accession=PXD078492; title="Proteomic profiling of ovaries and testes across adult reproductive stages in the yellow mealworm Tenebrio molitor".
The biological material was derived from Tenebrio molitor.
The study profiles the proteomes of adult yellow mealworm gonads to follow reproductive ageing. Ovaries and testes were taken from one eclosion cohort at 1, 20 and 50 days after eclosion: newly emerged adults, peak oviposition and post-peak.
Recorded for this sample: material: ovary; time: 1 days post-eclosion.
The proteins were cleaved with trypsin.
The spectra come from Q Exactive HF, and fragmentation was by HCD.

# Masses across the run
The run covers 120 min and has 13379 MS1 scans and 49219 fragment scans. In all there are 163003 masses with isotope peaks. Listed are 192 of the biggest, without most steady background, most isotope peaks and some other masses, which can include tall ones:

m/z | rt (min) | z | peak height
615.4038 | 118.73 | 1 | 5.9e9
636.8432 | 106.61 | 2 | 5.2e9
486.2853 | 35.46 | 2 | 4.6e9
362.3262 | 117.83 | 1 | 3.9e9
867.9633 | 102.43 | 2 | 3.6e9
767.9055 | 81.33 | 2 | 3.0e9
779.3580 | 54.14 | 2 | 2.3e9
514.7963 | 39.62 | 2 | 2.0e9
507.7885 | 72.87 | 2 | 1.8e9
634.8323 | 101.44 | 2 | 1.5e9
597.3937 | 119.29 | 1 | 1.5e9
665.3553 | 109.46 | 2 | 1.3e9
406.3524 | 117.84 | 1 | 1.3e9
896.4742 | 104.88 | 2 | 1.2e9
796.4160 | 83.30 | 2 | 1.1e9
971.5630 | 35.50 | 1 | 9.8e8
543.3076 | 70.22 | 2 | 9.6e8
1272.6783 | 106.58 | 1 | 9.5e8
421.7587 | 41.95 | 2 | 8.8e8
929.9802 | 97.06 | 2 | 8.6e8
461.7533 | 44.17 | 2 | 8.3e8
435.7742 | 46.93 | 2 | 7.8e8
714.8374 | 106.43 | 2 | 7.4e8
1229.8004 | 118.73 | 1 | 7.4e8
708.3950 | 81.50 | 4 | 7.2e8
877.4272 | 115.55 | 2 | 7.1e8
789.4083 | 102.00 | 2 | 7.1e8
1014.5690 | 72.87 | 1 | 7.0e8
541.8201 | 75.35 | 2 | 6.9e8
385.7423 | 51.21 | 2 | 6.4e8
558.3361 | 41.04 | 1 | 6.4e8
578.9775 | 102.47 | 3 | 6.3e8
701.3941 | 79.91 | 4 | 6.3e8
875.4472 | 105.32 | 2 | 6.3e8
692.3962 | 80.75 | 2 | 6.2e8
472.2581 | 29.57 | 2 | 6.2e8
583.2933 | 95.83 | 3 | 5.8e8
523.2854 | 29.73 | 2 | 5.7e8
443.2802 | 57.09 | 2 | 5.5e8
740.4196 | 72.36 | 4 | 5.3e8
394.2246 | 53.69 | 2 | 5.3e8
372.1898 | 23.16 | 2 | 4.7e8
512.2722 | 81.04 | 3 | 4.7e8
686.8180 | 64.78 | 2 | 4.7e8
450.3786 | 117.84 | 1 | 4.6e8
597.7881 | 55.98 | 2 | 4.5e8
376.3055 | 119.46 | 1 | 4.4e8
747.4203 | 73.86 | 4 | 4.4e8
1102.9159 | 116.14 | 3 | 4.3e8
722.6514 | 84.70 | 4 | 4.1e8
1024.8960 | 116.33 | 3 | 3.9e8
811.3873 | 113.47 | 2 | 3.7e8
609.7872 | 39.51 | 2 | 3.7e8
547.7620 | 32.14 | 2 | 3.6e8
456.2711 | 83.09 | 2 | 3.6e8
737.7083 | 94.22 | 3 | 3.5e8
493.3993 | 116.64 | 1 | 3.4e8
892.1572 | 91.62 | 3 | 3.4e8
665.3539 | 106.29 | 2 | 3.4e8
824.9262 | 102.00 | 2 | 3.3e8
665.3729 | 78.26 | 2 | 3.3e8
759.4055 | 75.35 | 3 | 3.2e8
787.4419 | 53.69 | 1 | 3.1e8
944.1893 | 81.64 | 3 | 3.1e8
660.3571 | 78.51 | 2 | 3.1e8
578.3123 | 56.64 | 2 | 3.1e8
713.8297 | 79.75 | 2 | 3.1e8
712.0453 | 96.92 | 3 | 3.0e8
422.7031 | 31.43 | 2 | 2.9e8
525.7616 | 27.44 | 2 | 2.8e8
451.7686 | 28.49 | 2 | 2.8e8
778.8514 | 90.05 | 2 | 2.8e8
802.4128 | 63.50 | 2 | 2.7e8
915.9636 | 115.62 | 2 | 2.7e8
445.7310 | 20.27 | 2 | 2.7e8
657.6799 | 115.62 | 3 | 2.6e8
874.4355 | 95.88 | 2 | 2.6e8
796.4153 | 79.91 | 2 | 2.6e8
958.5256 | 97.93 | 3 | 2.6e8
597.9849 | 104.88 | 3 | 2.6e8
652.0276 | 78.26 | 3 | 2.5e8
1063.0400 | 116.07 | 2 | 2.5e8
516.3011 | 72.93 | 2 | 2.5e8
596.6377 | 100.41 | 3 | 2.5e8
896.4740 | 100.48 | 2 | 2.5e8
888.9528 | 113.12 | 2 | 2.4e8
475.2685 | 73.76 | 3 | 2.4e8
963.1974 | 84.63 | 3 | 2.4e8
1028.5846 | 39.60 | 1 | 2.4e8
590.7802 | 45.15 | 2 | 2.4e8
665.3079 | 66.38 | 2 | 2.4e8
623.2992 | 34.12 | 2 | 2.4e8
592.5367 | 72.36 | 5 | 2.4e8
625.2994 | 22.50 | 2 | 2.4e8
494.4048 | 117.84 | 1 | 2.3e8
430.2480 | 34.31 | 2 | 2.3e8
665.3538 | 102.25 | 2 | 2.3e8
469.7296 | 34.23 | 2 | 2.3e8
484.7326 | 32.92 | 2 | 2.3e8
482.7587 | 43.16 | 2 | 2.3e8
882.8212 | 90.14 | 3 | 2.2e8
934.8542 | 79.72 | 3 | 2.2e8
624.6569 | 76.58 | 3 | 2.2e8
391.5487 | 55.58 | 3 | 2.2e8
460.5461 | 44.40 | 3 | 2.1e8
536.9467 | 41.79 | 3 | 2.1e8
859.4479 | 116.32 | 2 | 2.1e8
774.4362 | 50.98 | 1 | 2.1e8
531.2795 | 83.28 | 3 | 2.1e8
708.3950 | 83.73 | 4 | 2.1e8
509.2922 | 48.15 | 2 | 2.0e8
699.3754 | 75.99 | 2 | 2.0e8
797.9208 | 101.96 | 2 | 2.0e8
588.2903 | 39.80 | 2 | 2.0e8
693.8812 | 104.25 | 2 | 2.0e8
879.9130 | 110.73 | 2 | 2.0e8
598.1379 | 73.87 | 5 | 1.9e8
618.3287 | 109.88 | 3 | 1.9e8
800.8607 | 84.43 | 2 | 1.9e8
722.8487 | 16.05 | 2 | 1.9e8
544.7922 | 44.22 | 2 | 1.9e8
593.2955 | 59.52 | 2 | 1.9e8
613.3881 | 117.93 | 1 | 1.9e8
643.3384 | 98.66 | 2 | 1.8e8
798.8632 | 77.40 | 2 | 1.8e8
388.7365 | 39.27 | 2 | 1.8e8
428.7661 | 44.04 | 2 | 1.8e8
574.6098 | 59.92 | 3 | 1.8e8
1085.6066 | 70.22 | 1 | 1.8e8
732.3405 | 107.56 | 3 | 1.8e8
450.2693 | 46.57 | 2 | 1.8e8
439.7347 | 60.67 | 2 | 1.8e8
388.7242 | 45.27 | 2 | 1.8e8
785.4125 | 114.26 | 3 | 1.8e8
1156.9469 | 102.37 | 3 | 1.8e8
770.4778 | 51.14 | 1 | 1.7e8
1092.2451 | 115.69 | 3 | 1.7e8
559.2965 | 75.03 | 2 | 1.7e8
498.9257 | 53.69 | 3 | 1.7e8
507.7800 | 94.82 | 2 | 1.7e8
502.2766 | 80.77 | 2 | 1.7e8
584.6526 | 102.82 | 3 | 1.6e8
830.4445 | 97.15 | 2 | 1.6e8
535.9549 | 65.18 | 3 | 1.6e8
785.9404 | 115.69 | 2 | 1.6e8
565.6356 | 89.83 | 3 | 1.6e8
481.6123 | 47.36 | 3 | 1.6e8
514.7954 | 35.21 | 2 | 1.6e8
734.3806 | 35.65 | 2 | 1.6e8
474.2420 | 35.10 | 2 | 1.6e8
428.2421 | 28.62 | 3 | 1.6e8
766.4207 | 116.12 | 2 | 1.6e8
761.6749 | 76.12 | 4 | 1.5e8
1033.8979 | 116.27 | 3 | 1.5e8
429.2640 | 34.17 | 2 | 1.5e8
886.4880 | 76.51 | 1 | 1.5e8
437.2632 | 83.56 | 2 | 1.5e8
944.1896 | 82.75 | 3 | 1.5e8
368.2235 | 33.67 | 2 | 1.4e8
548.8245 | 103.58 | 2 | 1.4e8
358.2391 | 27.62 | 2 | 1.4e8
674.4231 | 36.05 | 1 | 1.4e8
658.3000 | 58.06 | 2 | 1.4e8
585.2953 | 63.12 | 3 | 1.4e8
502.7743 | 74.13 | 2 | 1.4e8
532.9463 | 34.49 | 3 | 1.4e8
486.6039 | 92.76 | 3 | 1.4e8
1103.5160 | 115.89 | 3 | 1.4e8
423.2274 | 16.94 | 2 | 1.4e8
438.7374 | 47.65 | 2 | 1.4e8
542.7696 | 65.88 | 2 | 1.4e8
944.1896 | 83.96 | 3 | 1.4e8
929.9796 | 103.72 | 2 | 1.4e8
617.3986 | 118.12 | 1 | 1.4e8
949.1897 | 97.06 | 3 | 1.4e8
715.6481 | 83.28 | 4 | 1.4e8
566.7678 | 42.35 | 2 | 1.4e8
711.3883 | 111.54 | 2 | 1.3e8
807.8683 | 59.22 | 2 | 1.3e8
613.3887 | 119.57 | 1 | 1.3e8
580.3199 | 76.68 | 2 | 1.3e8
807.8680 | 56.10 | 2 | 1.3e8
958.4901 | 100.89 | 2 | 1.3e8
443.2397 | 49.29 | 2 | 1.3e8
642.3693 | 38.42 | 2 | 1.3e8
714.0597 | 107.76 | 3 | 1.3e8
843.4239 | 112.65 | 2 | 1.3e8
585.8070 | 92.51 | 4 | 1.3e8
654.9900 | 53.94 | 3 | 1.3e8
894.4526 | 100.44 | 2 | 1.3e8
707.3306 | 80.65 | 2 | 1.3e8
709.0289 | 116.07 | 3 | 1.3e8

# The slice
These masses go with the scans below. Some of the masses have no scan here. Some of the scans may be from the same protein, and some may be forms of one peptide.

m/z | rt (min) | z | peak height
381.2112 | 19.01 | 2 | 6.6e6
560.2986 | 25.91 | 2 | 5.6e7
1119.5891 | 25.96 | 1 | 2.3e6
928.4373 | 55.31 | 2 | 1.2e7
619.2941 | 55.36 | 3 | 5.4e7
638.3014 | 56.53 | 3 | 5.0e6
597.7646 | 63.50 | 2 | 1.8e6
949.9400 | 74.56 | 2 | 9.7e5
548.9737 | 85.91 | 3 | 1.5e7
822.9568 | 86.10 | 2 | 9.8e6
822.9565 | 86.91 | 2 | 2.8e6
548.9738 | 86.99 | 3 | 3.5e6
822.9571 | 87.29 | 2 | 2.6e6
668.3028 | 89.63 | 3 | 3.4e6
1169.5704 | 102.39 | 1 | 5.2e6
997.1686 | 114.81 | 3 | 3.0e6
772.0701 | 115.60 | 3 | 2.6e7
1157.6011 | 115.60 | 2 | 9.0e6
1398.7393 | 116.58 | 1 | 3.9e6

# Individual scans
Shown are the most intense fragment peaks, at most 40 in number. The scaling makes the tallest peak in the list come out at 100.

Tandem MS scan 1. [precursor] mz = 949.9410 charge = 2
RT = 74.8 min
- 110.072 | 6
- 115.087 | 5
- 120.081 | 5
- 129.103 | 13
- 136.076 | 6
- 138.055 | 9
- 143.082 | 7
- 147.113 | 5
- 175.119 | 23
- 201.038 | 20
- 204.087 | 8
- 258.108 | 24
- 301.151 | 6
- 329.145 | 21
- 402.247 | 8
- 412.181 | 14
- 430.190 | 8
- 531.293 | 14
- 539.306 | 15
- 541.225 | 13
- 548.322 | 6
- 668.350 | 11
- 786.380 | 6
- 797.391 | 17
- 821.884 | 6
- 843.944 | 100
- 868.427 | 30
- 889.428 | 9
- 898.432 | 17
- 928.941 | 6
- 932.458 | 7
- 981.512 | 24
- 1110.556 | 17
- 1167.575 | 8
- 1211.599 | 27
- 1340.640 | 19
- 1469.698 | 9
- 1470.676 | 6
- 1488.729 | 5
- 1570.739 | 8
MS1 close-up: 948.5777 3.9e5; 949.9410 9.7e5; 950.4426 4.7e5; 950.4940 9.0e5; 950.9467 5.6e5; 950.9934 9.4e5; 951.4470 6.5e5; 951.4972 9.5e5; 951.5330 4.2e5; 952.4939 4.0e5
Candidate peptides:
1. (+43.01)-VDATEETELAEEHQVR, probability 0.90
Protein: Protein disulfide-isomerase (GEV33_011482, A0A8J6HC11)
Peak identities:
| m/z | ion |
|---|---|
| 175.119 | y1 |
| 402.247 | y3 |
| 539.306 | y4 |
| 668.350 | y5 |
| 797.391 | y6 |
| 868.427 | y7 |
| 981.512 | y8 |
| 1110.556 | y9 |
| 1211.599 | y10 |
| 1340.640 | y11 |
| 1469.698 | y12 |
| 1570.739 | y13 |
| 143.082 | b1 |
| 258.108 | b2 |
| 329.145 | b3 |
| 430.190 | b4 |
| 412.181 | b4-H2O |
| 541.225 | b5-H2O |
| 115.087 | a1 |
| 301.151 | a3 |
| 110.072 | Imm-H |

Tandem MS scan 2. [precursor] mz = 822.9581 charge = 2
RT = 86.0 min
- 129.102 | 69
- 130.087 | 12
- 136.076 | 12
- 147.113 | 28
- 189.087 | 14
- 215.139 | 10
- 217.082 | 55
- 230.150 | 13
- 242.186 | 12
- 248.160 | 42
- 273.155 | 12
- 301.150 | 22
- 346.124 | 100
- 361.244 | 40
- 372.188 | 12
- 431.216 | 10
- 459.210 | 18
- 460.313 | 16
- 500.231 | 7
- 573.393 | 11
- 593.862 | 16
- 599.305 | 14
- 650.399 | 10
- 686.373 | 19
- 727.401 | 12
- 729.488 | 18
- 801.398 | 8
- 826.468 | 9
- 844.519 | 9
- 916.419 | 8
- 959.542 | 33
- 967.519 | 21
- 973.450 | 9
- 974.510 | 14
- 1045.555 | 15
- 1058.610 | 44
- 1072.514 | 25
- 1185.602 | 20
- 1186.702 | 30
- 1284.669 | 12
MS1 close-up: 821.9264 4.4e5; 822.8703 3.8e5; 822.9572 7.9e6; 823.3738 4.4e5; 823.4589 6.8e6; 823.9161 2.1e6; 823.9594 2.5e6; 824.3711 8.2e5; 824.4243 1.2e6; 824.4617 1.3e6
Candidate peptides:
1. SEEIKVDDGVLVLTK, probability 0.99
Protein: Protein disulfide-isomerase (GEV33_011482, A0A8J6HC11)
Peak identities:
| m/z | ion |
|---|---|
| 147.113 | y1 |
| 248.160 | y2 |
| 361.244 | y3 |
| 460.313 | y4 |
| 573.393 | y5 |
| 729.488 | y7 |
| 844.519 | y8 |
| 959.542 | y9 |
| 1058.610 | y10 |
| 1186.702 | y11 |
| 593.862 | y11²⁺ |
| 650.399 | y12²⁺ |
| 217.082 | b2 |
| 346.124 | b3 |
| 459.210 | b4 |
| 686.373 | b6 |
| 801.398 | b7 |
| 916.419 | b8 |
| 973.450 | b9 |
| 1072.514 | b10 |
| 1185.602 | b11 |
| 1284.669 | b12 |
| 129.102 | y1-H2O |
| 130.087 | y1-NH3 |
| 230.150 | y2-H2O |
| 189.087 | a2 |
| 431.216 | a4 |
| 215.139 | LT internal |
| 242.186 | IK internal |

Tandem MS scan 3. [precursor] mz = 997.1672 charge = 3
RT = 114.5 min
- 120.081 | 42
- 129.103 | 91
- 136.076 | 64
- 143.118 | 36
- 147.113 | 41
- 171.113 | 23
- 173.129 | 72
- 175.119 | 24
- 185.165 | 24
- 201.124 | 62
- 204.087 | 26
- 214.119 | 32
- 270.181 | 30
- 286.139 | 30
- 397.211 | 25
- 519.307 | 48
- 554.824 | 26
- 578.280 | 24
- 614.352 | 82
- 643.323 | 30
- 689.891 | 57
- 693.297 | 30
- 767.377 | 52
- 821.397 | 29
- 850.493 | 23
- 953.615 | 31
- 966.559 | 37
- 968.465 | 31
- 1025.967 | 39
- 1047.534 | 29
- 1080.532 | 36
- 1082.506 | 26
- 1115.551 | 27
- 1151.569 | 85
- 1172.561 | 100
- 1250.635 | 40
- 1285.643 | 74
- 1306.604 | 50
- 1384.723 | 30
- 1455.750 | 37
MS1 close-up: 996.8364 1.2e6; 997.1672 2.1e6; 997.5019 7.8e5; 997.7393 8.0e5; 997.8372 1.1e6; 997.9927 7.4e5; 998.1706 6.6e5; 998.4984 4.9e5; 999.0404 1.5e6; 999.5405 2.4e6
Candidate peptides:
1. TVEEAKEFIDASNVAVIGFFKDQTSDK via the M+1 peak, probability 0.90
Protein: Protein disulfide-isomerase (GEV33_011482, A0A8J6HC11)
Peak identities:
| m/z | ion |
|---|---|
| 147.113 | y1 |
| 578.280 | y5 |
| 693.297 | y6 |
| 821.397 | y7 |
| 968.465 | y8 |
| 1115.551 | y9 |
| 1172.561 | y10 |
| 1285.643 | y11 |
| 643.323 | y11²⁺ |
| 1384.723 | y12 |
| 1455.750 | y13 |
| 201.124 | b2 |
| 1047.534 | b9 |
| 767.377 | b14²⁺ |
| 129.103 | y1-H2O |
| 173.129 | a2 |
| 143.118 | VA-CO internal |
| 171.113 | VA internal |
| 214.119 | NV internal |
| 270.181 | VAV internal |
| 120.081 | Imm-F |

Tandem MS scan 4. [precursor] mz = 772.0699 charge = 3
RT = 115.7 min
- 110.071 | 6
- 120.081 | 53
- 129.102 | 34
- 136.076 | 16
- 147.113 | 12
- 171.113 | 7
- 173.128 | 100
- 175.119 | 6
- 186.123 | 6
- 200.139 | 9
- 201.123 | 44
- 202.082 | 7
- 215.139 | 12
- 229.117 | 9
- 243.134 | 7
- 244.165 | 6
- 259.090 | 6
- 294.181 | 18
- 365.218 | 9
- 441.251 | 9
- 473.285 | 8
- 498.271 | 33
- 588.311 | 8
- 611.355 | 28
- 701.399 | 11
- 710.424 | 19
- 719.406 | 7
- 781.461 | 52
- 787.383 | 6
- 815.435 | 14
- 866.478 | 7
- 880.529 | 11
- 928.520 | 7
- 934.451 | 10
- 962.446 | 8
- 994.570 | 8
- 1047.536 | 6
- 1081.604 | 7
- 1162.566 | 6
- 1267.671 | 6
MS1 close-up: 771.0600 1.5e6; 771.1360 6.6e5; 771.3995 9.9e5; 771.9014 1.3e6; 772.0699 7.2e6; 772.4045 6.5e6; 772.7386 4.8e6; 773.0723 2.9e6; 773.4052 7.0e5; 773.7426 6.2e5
Candidate peptides:
1. TVEEAKEFIDASNVAVIGFFK, probability 0.99
Protein: Protein disulfide-isomerase (GEV33_011482, A0A8J6HC11)
Peak identities:
| m/z | ion |
|---|---|
| 147.113 | y1 |
| 294.181 | y2 |
| 441.251 | y3 |
| 498.271 | y4 |
| 611.355 | y5 |
| 710.424 | y6 |
| 781.461 | y7 |
| 880.529 | y8 |
| 994.570 | y9 |
| 1081.604 | y10 |
| 1267.671 | y12 |
| 201.123 | b2 |
| 787.383 | b7 |
| 934.451 | b8 |
| 1047.536 | b9 |
| 1162.566 | b10 |
| 129.102 | y1-H2O |
| 173.128 | a2 |
| 171.113 | VA internal |
| 200.139 | AK internal |
| 202.082 | SN internal |
| 229.117 | VE internal |
| 259.090 | EE internal |
| 120.081 | Imm-F |

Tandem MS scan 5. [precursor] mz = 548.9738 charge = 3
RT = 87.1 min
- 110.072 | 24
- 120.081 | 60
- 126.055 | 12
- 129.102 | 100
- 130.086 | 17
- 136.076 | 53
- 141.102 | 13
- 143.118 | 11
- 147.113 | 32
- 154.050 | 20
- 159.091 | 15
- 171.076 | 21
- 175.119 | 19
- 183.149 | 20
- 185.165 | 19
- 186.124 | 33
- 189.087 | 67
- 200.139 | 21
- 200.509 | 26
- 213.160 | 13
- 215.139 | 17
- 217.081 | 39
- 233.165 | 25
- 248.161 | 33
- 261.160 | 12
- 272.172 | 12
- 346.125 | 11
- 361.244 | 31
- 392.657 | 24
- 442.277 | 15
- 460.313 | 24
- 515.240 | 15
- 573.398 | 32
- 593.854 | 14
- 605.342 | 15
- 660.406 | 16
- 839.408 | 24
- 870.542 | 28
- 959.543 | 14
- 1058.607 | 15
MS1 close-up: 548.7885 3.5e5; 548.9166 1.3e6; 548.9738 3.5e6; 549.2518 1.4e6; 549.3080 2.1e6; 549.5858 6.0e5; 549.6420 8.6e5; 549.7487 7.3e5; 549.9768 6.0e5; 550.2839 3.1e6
The same neutral mass as scan 2, in a different charge state. Recurring here: that scan's y1, y2, y3, y4, y5, y9, y10 and y11²⁺.
Candidate peptides:
1. SEEIKVDDGVLVLTK, probability 0.99
Protein: Protein disulfide-isomerase (GEV33_011482, A0A8J6HC11)
Peak identities:
| m/z | ion |
|---|---|
| 147.113 | y1 |
| 248.161 | y2 |
| 361.244 | y3 |
| 460.313 | y4 |
| 573.398 | y5 |
| 959.543 | y9 |
| 1058.607 | y10 |
| 593.854 | y11²⁺ |
| 217.081 | b2 |
| 346.125 | b3 |
| 129.102 | y1-H2O |
| 130.086 | y1-NH3 |
| 189.087 | a2 |

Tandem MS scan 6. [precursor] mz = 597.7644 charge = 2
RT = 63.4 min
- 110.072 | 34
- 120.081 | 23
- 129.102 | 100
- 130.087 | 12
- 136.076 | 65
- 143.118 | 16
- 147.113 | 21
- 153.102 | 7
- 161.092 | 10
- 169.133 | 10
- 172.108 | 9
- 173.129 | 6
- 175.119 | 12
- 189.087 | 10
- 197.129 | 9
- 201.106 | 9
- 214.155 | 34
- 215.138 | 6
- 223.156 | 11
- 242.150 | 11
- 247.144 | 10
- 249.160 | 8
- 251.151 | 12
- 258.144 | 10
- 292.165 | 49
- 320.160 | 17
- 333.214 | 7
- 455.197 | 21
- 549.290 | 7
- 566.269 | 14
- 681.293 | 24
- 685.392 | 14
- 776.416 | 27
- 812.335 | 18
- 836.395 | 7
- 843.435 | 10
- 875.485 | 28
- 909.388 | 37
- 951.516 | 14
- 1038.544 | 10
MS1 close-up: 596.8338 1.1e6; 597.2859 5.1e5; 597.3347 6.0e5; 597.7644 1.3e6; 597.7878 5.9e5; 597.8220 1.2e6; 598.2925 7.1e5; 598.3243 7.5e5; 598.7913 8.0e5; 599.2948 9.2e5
Candidate peptides:
1. N(+0.98)GIPMDYNGGR, probability 0.95
Protein: Protein disulfide-isomerase (GEV33_011482, A0A8J6HC11)
Peak identities:
| m/z | ion |
|---|---|
| 175.119 | y1 |
| 566.269 | y5 |
| 681.293 | y6 |
| 812.335 | y7 |
| 909.388 | y8 |
| 455.197 | y8²⁺ |
| 258.144 | a3 |
| 136.076 | Imm-Y |

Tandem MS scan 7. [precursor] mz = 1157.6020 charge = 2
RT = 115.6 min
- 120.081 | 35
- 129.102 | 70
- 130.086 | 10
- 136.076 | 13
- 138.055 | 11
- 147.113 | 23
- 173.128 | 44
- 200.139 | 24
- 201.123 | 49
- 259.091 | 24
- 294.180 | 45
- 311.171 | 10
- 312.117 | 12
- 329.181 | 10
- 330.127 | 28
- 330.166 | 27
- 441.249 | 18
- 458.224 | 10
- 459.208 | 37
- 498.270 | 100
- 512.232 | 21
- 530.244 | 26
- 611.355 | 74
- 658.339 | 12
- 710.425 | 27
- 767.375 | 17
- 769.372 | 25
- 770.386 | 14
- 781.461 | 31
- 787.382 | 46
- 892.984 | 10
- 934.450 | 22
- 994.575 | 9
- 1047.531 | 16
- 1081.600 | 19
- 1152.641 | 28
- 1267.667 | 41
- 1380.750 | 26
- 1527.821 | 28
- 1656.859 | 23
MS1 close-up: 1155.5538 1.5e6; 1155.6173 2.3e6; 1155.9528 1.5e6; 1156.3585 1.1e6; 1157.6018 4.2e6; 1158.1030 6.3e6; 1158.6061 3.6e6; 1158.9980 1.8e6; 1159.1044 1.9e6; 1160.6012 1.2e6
The same neutral mass as scan 4, in a different charge state and at about the same time. Shared peaks include scan 4's y3, y4, y5, y6, y7, y9, y10 and y12.
Candidate peptides:
1. TVEEAKEFIDASNVAVIGFFK, probability 0.99
Protein: Protein disulfide-isomerase (GEV33_011482, A0A8J6HC11)
Peak identities:
| m/z | ion |
|---|---|
| 147.113 | y1 |
| 294.180 | y2 |
| 441.249 | y3 |
| 498.270 | y4 |
| 611.355 | y5 |
| 710.425 | y6 |
| 781.461 | y7 |
| 994.575 | y9 |
| 1081.600 | y10 |
| 1152.641 | y11 |
| 1267.667 | y12 |
| 1380.750 | y13 |
| 1527.821 | y14 |
| 1656.859 | y15 |
| 892.984 | y16²⁺ |
| 201.123 | b2 |
| 330.166 | b3 |
| 459.208 | b4 |
| 530.244 | b5 |
| 658.339 | b6 |
| 787.382 | b7 |
| 934.450 | b8 |
| 1047.531 | b9 |
| 767.375 | b14²⁺ |
| 129.102 | y1-H2O |
| 130.086 | y1-NH3 |
| 512.232 | b5-H2O |
| 769.372 | b7-H2O |
| 173.128 | a2 |
| 200.139 | AK internal |
| 259.091 | EE internal |
| 311.171 | EAK-H2O internal |
| 312.117 | EEA-H2O internal |
| 329.181 | EAK internal |
| 330.127 | EEA internal |
| 458.224 | EEAK internal |
| 120.081 | Imm-F |

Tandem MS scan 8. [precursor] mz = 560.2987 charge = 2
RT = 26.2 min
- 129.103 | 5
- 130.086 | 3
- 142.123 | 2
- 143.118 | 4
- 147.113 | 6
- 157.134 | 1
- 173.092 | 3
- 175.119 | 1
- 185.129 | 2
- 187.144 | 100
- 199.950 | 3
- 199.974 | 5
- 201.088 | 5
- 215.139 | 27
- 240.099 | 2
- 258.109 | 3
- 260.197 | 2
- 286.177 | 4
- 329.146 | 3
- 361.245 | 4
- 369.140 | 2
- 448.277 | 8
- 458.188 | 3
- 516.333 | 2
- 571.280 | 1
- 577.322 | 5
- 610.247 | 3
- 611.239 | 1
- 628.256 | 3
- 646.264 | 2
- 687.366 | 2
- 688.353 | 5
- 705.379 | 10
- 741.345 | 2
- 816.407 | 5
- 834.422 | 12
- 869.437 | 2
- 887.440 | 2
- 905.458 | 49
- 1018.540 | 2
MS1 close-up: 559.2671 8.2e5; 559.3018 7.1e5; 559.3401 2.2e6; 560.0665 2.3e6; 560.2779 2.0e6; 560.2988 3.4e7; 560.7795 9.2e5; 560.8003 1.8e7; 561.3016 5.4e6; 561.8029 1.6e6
Candidate peptides:
1. TLAEQESTIK, probability 0.99
Protein: Protein disulfide-isomerase (GEV33_011482, A0A8J6HC11)
Peak identities:
| m/z | ion |
|---|---|
| 147.113 | y1 |
| 260.197 | y2 |
| 361.245 | y3 |
| 448.277 | y4 |
| 577.322 | y5 |
| 705.379 | y6 |
| 834.422 | y7 |
| 905.458 | y8 |
| 1018.540 | y9 |
| 215.139 | b2 |
| 286.177 | b3 |
| 129.103 | y1-H2O |
| 130.086 | y1-NH3 |
| 687.366 | y6-H2O |
| 688.353 | y6-NH3 |
| 816.407 | y7-H2O |
| 887.440 | y8-H2O |
| 741.345 | b7-H2O |
| 187.144 | a2 |
| 157.134 | LA-CO internal |
| 173.092 | AE-CO internal |
| 185.129 | LA internal |
| 201.088 | AE internal |
| 240.099 | EQ-H2O internal |
| 258.109 | EQ internal |
| 329.146 | AEQ internal |
| 458.188 | AEQE internal |

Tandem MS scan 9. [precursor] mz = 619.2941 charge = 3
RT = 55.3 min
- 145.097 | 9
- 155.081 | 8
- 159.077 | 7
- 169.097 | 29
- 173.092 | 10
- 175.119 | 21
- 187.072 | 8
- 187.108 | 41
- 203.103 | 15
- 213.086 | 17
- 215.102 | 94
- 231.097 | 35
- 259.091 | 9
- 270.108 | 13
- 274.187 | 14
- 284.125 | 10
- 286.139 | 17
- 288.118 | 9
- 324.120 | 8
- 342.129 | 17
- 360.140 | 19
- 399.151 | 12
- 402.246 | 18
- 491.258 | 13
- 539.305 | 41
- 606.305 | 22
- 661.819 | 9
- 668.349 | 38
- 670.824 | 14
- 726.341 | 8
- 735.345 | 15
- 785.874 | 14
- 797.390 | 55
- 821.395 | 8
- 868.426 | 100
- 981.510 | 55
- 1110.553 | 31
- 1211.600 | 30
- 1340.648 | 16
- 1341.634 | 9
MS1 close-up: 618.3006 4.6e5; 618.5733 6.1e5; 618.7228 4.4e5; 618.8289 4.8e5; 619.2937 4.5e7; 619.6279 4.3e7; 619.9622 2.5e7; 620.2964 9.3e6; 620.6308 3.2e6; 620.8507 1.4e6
Compared with scan 1, this peptide measures about 43.01 Da lighter. Shared peaks include scan 1's y4, y5, y6, y7, y8, y9, y10 and y11. Shifted by that mass: scan 1's b2 to 215.102, b3 to 286.139.
Candidate peptides:
1. VDATEETELAEEHQVR, probability 0.99
Protein: Protein disulfide-isomerase (GEV33_011482, A0A8J6HC11)
Peak identities:
| m/z | ion |
|---|---|
| 175.119 | y1 |
| 274.187 | y2 |
| 402.246 | y3 |
| 539.305 | y4 |
| 668.349 | y5 |
| 797.390 | y6 |
| 868.426 | y7 |
| 981.510 | y8 |
| 491.258 | y8²⁺ |
| 1110.553 | y9 |
| 1211.600 | y10 |
| 606.305 | y10²⁺ |
| 1340.648 | y11 |
| 670.824 | y11²⁺ |
| 735.345 | y12²⁺ |
| 785.874 | y13²⁺ |
| 821.395 | y14²⁺ |
| 215.102 | b2 |
| 286.139 | b3 |
| 661.819 | y11-H2O²⁺ |
| 726.341 | y12-H2O²⁺ |
| 187.108 | a2 |
| 145.097 | AT-CO internal |
| 155.081 | AT-H2O internal |
| 159.077 | DA-CO internal |
| 173.092 | AT internal |
| 187.072 | DA internal |
| 203.103 | TE-CO internal |
| 213.086 | TE-H2O internal |
| 231.097 | TE internal |
| 259.091 | EE internal |
| 270.108 | DAT-H2O internal |
| 288.118 | DAT internal |
| 342.129 | TEE-H2O internal |
| 360.140 | TEE internal |

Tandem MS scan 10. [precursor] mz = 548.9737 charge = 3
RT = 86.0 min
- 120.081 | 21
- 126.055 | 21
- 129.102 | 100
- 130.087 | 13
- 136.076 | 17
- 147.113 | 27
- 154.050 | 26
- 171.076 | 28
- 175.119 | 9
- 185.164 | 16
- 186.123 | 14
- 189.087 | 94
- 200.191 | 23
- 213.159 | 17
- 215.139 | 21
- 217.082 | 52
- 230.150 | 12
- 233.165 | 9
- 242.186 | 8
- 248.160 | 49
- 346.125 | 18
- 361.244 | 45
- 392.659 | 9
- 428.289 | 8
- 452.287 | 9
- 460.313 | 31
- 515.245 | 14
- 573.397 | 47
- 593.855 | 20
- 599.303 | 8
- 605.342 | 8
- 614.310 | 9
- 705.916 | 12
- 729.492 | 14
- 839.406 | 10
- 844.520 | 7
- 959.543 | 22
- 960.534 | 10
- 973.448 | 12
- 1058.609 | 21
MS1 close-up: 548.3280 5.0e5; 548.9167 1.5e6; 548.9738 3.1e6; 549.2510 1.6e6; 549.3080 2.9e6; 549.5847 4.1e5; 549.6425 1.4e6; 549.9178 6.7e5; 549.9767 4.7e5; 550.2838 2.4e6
The same precursor as scan 5. Shared peaks include that scan's y1, y2, y3, y4, y5, y9, y10 and y11²⁺.
Candidate peptides:
1. SEEIKVDDGVLVLTK, probability 0.99
Protein: Protein disulfide-isomerase (GEV33_011482, A0A8J6HC11)
Peak identities:
| m/z | ion |
|---|---|
| 147.113 | y1 |
| 248.160 | y2 |
| 361.244 | y3 |
| 460.313 | y4 |
| 573.397 | y5 |
| 729.492 | y7 |
| 844.520 | y8 |
| 959.543 | y9 |
| 1058.609 | y10 |
| 593.855 | y11²⁺ |
| 217.082 | b2 |
| 346.125 | b3 |
| 973.448 | b9 |
| 129.102 | y1-H2O |
| 130.087 | y1-NH3 |
| 230.150 | y2-H2O |
| 705.916 | y13-H2O²⁺ |
| 189.087 | a2 |
| 185.164 | VL-CO internal |
| 213.159 | VL internal |
| 215.139 | LT internal |
| 242.186 | IK internal |

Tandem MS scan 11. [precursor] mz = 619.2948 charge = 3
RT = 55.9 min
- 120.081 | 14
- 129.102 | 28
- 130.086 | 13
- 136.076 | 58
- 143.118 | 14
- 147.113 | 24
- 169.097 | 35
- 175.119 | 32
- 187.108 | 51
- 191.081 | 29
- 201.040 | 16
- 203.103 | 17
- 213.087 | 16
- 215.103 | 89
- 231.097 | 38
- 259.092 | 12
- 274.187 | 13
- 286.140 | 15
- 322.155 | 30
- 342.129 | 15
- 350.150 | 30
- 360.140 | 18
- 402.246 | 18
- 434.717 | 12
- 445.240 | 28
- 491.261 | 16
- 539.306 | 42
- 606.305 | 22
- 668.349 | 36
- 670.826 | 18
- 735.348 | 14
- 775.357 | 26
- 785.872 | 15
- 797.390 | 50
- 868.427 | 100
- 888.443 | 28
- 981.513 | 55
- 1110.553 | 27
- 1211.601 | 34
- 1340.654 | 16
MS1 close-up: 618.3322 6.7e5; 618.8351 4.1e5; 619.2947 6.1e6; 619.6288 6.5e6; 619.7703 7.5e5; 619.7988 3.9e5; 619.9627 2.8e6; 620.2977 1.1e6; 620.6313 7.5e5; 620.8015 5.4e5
Same precursor as scan 9. Recurring here: that scan's y8²⁺, y9, y10, y10²⁺, y11, y11²⁺, y12²⁺ and y13²⁺.
Candidate peptides:
1. VDATEETELAEEHQVR, probability 0.99
Protein: Protein disulfide-isomerase (GEV33_011482, A0A8J6HC11)
Peak identities:
| m/z | ion |
|---|---|
| 175.119 | y1 |
| 274.187 | y2 |
| 402.246 | y3 |
| 539.306 | y4 |
| 668.349 | y5 |
| 797.390 | y6 |
| 868.427 | y7 |
| 434.717 | y7²⁺ |
| 981.513 | y8 |
| 491.261 | y8²⁺ |
| 1110.553 | y9 |
| 1211.601 | y10 |
| 606.305 | y10²⁺ |
| 1340.654 | y11 |
| 670.826 | y11²⁺ |
| 735.348 | y12²⁺ |
| 785.872 | y13²⁺ |
| 215.103 | b2 |
| 286.140 | b3 |
| 187.108 | a2 |
| 203.103 | TE-CO internal |
| 213.087 | TE-H2O internal |
| 231.097 | TE internal |
| 259.092 | EE internal |
| 342.129 | TEE-H2O internal |
| 360.140 | TEE internal |

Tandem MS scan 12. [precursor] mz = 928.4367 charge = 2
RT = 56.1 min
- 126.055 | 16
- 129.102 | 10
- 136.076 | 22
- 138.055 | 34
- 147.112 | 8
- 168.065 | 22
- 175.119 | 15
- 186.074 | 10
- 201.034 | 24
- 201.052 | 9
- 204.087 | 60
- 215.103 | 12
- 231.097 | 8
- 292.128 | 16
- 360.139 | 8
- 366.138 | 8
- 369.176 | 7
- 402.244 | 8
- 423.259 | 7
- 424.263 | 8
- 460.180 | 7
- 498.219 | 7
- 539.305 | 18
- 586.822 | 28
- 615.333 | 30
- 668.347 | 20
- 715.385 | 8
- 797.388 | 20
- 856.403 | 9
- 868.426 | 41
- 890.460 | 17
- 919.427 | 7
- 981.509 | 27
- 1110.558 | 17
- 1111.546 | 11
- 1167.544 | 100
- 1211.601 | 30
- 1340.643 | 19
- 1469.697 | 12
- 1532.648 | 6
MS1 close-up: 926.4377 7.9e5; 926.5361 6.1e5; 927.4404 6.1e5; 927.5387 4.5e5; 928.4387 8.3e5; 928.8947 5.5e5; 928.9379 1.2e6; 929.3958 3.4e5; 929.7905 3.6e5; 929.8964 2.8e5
Same neutral mass as scan 9, in a different charge state. The peaks in common include that scan's y4, y5, y6, y7, y8, y9, y10 and y11.
Candidate peptides:
1. VDATEETELAEEHQVR, probability 0.99
Protein: Protein disulfide-isomerase (GEV33_011482, A0A8J6HC11)
Peak identities:
| m/z | ion |
|---|---|
| 175.119 | y1 |
| 402.244 | y3 |
| 539.305 | y4 |
| 668.347 | y5 |
| 797.388 | y6 |
| 868.426 | y7 |
| 981.509 | y8 |
| 1110.558 | y9 |
| 1211.601 | y10 |
| 1340.643 | y11 |
| 1469.697 | y12 |
| 215.103 | b2 |
| 369.176 | b4-H2O |
| 498.219 | b5-H2O |
| 919.427 | prec-H2O²⁺ |
| 360.139 | TEE internal |

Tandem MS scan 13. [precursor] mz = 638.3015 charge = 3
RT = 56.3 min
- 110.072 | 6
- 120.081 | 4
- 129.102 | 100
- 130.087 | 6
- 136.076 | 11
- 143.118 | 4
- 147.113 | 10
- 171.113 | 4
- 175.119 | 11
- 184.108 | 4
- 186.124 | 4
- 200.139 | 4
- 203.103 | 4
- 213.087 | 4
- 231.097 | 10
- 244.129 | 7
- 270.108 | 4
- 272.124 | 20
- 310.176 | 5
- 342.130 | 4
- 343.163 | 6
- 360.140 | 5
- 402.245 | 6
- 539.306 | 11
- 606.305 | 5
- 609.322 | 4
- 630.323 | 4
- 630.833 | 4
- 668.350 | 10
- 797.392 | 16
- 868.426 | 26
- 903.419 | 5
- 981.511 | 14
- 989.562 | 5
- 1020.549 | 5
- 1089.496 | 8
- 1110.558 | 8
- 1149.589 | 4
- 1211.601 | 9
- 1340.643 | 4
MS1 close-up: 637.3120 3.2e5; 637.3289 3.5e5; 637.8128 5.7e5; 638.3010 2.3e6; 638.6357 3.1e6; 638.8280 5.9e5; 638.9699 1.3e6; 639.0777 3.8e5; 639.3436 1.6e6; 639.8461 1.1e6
Relative to scan 11, the neutral mass is about 57.02 Da heavier. Shared peaks include that scan's y5, y6, y7, y8, y9, y10, y10²⁺ and y11. Shifted by that mass: scan 11's b2 to 272.124, b3 to 343.163.
Candidate peptides:
1. (+57.02)-VDATEETELAEEHQVR, probability 0.60
2. VD(+57.02)ATEETELAEEHQVR, probability 0.10
Protein: Protein disulfide-isomerase (GEV33_011482, A0A8J6HC11), if the peptide is right
Peak identities for the first candidate:
| m/z | ion |
|---|---|
| 175.119 | y1 |
| 402.245 | y3 |
| 539.306 | y4 |
| 668.350 | y5 |
| 797.392 | y6 |
| 868.426 | y7 |
| 981.511 | y8 |
| 1110.558 | y9 |
| 1211.601 | y10 |
| 606.305 | y10²⁺ |
| 1340.643 | y11 |
| 272.124 | b2 |
| 343.163 | b3 |
| 129.102 | a1 |
| 244.129 | a2 |
| 203.103 | TE-CO internal |
| 213.087 | TE-H2O internal |
| 231.097 | TE internal |
| 342.130 | TEE-H2O internal |
| 360.140 | TEE internal |
| 110.072 | Imm-H |

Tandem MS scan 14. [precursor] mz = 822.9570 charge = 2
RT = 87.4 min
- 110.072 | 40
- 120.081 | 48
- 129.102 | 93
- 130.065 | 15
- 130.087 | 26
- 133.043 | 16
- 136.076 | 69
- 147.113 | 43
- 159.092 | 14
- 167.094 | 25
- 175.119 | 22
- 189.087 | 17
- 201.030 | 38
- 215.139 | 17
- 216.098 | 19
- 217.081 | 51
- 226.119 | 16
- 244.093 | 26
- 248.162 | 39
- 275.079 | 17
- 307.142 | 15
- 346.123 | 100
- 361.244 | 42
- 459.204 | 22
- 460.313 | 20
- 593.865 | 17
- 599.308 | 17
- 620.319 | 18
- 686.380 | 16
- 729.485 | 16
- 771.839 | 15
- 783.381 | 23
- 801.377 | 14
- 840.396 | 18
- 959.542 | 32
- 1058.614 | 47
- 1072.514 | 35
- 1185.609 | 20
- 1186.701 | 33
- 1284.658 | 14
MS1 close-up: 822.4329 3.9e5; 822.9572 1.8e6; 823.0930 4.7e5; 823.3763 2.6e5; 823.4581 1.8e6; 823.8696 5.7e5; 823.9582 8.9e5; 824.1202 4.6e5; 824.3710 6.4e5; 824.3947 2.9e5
Same neutral mass as scan 5, at another charge and at about the same time. Shared peaks include that scan's b3, y1, y2, y3, y4, y9, y10 and y11²⁺.
Candidate peptides:
1. SEEIKVDDGVLVLTK, probability 0.99
Protein: Protein disulfide-isomerase (GEV33_011482, A0A8J6HC11)
Peak identities:
| m/z | ion |
|---|---|
| 147.113 | y1 |
| 248.162 | y2 |
| 361.244 | y3 |
| 460.313 | y4 |
| 729.485 | y7 |
| 959.542 | y9 |
| 1058.614 | y10 |
| 1186.701 | y11 |
| 593.865 | y11²⁺ |
| 217.081 | b2 |
| 346.123 | b3 |
| 459.204 | b4 |
| 686.380 | b6 |
| 1072.514 | b10 |
| 1185.609 | b11 |
| 1284.658 | b12 |
| 129.102 | y1-H2O |
| 130.087 | y1-NH3 |
| 783.381 | b7-H2O |
| 189.087 | a2 |
| 215.139 | LT internal |

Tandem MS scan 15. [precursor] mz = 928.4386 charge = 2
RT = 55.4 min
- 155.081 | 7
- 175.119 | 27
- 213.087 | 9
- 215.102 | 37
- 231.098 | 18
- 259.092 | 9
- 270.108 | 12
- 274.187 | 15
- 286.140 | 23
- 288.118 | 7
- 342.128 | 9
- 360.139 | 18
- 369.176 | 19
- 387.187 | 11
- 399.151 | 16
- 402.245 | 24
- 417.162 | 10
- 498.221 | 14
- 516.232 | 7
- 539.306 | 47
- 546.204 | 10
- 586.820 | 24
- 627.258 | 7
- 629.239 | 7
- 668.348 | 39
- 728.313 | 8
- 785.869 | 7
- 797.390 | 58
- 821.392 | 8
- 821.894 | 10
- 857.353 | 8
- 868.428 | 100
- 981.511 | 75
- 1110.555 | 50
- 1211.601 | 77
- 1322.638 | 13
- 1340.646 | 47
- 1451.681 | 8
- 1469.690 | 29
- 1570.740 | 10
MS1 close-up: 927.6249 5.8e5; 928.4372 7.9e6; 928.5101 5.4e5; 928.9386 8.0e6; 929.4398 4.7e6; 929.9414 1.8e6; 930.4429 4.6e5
The same neutral mass as scan 11, at another charge. Recurring here: that scan's y5, y6, y7, y8, y9, y10, y11 and y13²⁺.
Candidate peptides:
1. VDATEETELAEEHQVR, probability 0.99
Protein: Protein disulfide-isomerase (GEV33_011482, A0A8J6HC11)
Peak identities:
| m/z | ion |
|---|---|
| 175.119 | y1 |
| 274.187 | y2 |
| 402.245 | y3 |
| 539.306 | y4 |
| 668.348 | y5 |
| 797.390 | y6 |
| 868.428 | y7 |
| 981.511 | y8 |
| 1110.555 | y9 |
| 1211.601 | y10 |
| 1340.646 | y11 |
| 1469.690 | y12 |
| 1570.740 | y13 |
| 785.869 | y13²⁺ |
| 821.392 | y14²⁺ |
| 215.102 | b2 |
| 286.140 | b3 |
| 387.187 | b4 |
| 516.232 | b5 |
| 1322.638 | y11-H2O |
| 1451.681 | y12-H2O |
| 369.176 | b4-H2O |
| 498.221 | b5-H2O |
| 627.258 | b6-H2O |
| 728.313 | b7-H2O |
| 857.353 | b8-H2O |
| 213.087 | TE-H2O internal |
| 231.098 | TE internal |
| 259.092 | EE internal |
| 270.108 | DAT-H2O internal |
| 288.118 | DAT internal |
| 342.128 | TEE-H2O internal |
| 360.139 | TEE internal |
| 417.162 | DATE internal |
| 821.894 | y14²⁺+i |

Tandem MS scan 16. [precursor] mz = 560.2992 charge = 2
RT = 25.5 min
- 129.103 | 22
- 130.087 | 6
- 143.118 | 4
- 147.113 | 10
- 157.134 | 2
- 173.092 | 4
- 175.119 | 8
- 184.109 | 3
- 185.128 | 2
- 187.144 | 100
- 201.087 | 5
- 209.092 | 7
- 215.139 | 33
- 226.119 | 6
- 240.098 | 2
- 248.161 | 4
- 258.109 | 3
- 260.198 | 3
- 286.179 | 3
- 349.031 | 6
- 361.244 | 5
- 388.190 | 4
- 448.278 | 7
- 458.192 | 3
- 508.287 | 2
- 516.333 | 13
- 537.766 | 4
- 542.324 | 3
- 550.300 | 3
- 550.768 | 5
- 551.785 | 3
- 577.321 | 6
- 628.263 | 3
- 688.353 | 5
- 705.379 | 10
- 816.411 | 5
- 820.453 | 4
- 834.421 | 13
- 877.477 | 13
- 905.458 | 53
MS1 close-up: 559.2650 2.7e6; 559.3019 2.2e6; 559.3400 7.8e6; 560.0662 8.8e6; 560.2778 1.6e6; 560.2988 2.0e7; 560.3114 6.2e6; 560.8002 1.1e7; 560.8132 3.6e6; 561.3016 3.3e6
Same precursor as scan 8. The peaks in common include that scan's y1, y2, y3, y4, y5, y6, y7 and y8.
Candidate peptides:
1. TLAEQESTIK, probability 0.99
Protein: Protein disulfide-isomerase (GEV33_011482, A0A8J6HC11)
Peak identities:
| m/z | ion |
|---|---|
| 147.113 | y1 |
| 260.198 | y2 |
| 361.244 | y3 |
| 448.278 | y4 |
| 577.321 | y5 |
| 705.379 | y6 |
| 834.421 | y7 |
| 905.458 | y8 |
| 215.139 | b2 |
| 286.179 | b3 |
| 129.103 | y1-H2O |
| 130.087 | y1-NH3 |
| 688.353 | y6-NH3 |
| 816.411 | y7-H2O |
| 187.144 | a2 |
| 551.785 | prec-NH3²⁺ |
| 157.134 | LA-CO internal |
| 173.092 | AE-CO internal |
| 185.128 | LA internal |
| 201.087 | AE internal |
| 240.098 | EQ-H2O internal |
| 258.109 | EQ internal |
| 458.192 | AEQE internal |

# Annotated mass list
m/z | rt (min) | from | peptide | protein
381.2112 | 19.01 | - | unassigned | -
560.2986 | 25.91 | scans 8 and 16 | TLAEQESTIK | Protein disulfide-isomerase (A0A8J6HC11)
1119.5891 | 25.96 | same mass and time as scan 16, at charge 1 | TLAEQESTIK | Protein disulfide-isomerase (A0A8J6HC11)
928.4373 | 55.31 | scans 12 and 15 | VDATEETELAEEHQVR | Protein disulfide-isomerase (A0A8J6HC11)
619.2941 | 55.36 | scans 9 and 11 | VDATEETELAEEHQVR | Protein disulfide-isomerase (A0A8J6HC11)
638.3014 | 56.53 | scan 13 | (+57.02)-VDATEETELAEEHQVR (uncertain) | Protein disulfide-isomerase (A0A8J6HC11), if the peptide is right
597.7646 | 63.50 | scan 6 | N(+0.98)GIPMDYNGGR | Protein disulfide-isomerase (A0A8J6HC11)
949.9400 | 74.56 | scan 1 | (+43.01)-VDATEETELAEEHQVR | Protein disulfide-isomerase (A0A8J6HC11)
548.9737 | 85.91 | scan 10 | SEEIKVDDGVLVLTK | Protein disulfide-isomerase (A0A8J6HC11)
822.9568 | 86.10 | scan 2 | SEEIKVDDGVLVLTK | Protein disulfide-isomerase (A0A8J6HC11)
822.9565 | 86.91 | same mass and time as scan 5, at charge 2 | SEEIKVDDGVLVLTK | Protein disulfide-isomerase (A0A8J6HC11)
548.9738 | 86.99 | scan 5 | SEEIKVDDGVLVLTK | Protein disulfide-isomerase (A0A8J6HC11)
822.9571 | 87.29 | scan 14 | SEEIKVDDGVLVLTK | Protein disulfide-isomerase (A0A8J6HC11)
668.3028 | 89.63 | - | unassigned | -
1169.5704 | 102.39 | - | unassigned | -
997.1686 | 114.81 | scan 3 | TVEEAKEFIDASNVAVIGFFKDQTSDK via the M+1 peak | Protein disulfide-isomerase (A0A8J6HC11)
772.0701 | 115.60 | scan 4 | TVEEAKEFIDASNVAVIGFFK | Protein disulfide-isomerase (A0A8J6HC11)
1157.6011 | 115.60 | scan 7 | TVEEAKEFIDASNVAVIGFFK | Protein disulfide-isomerase (A0A8J6HC11)
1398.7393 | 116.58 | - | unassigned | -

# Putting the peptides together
- Scans 1, 2, 3, 4, 5, 6, 7, 8, 9, 10, 11, 12, 14, 15 and 16: 6 peptides of Protein disulfide-isomerase (GEV33_011482, A0A8J6HC11). These scans cover residues 20-34, 72-81, 85-100, 110-120 and 142-168 of its 498 residues. Scan 13 may belong here too.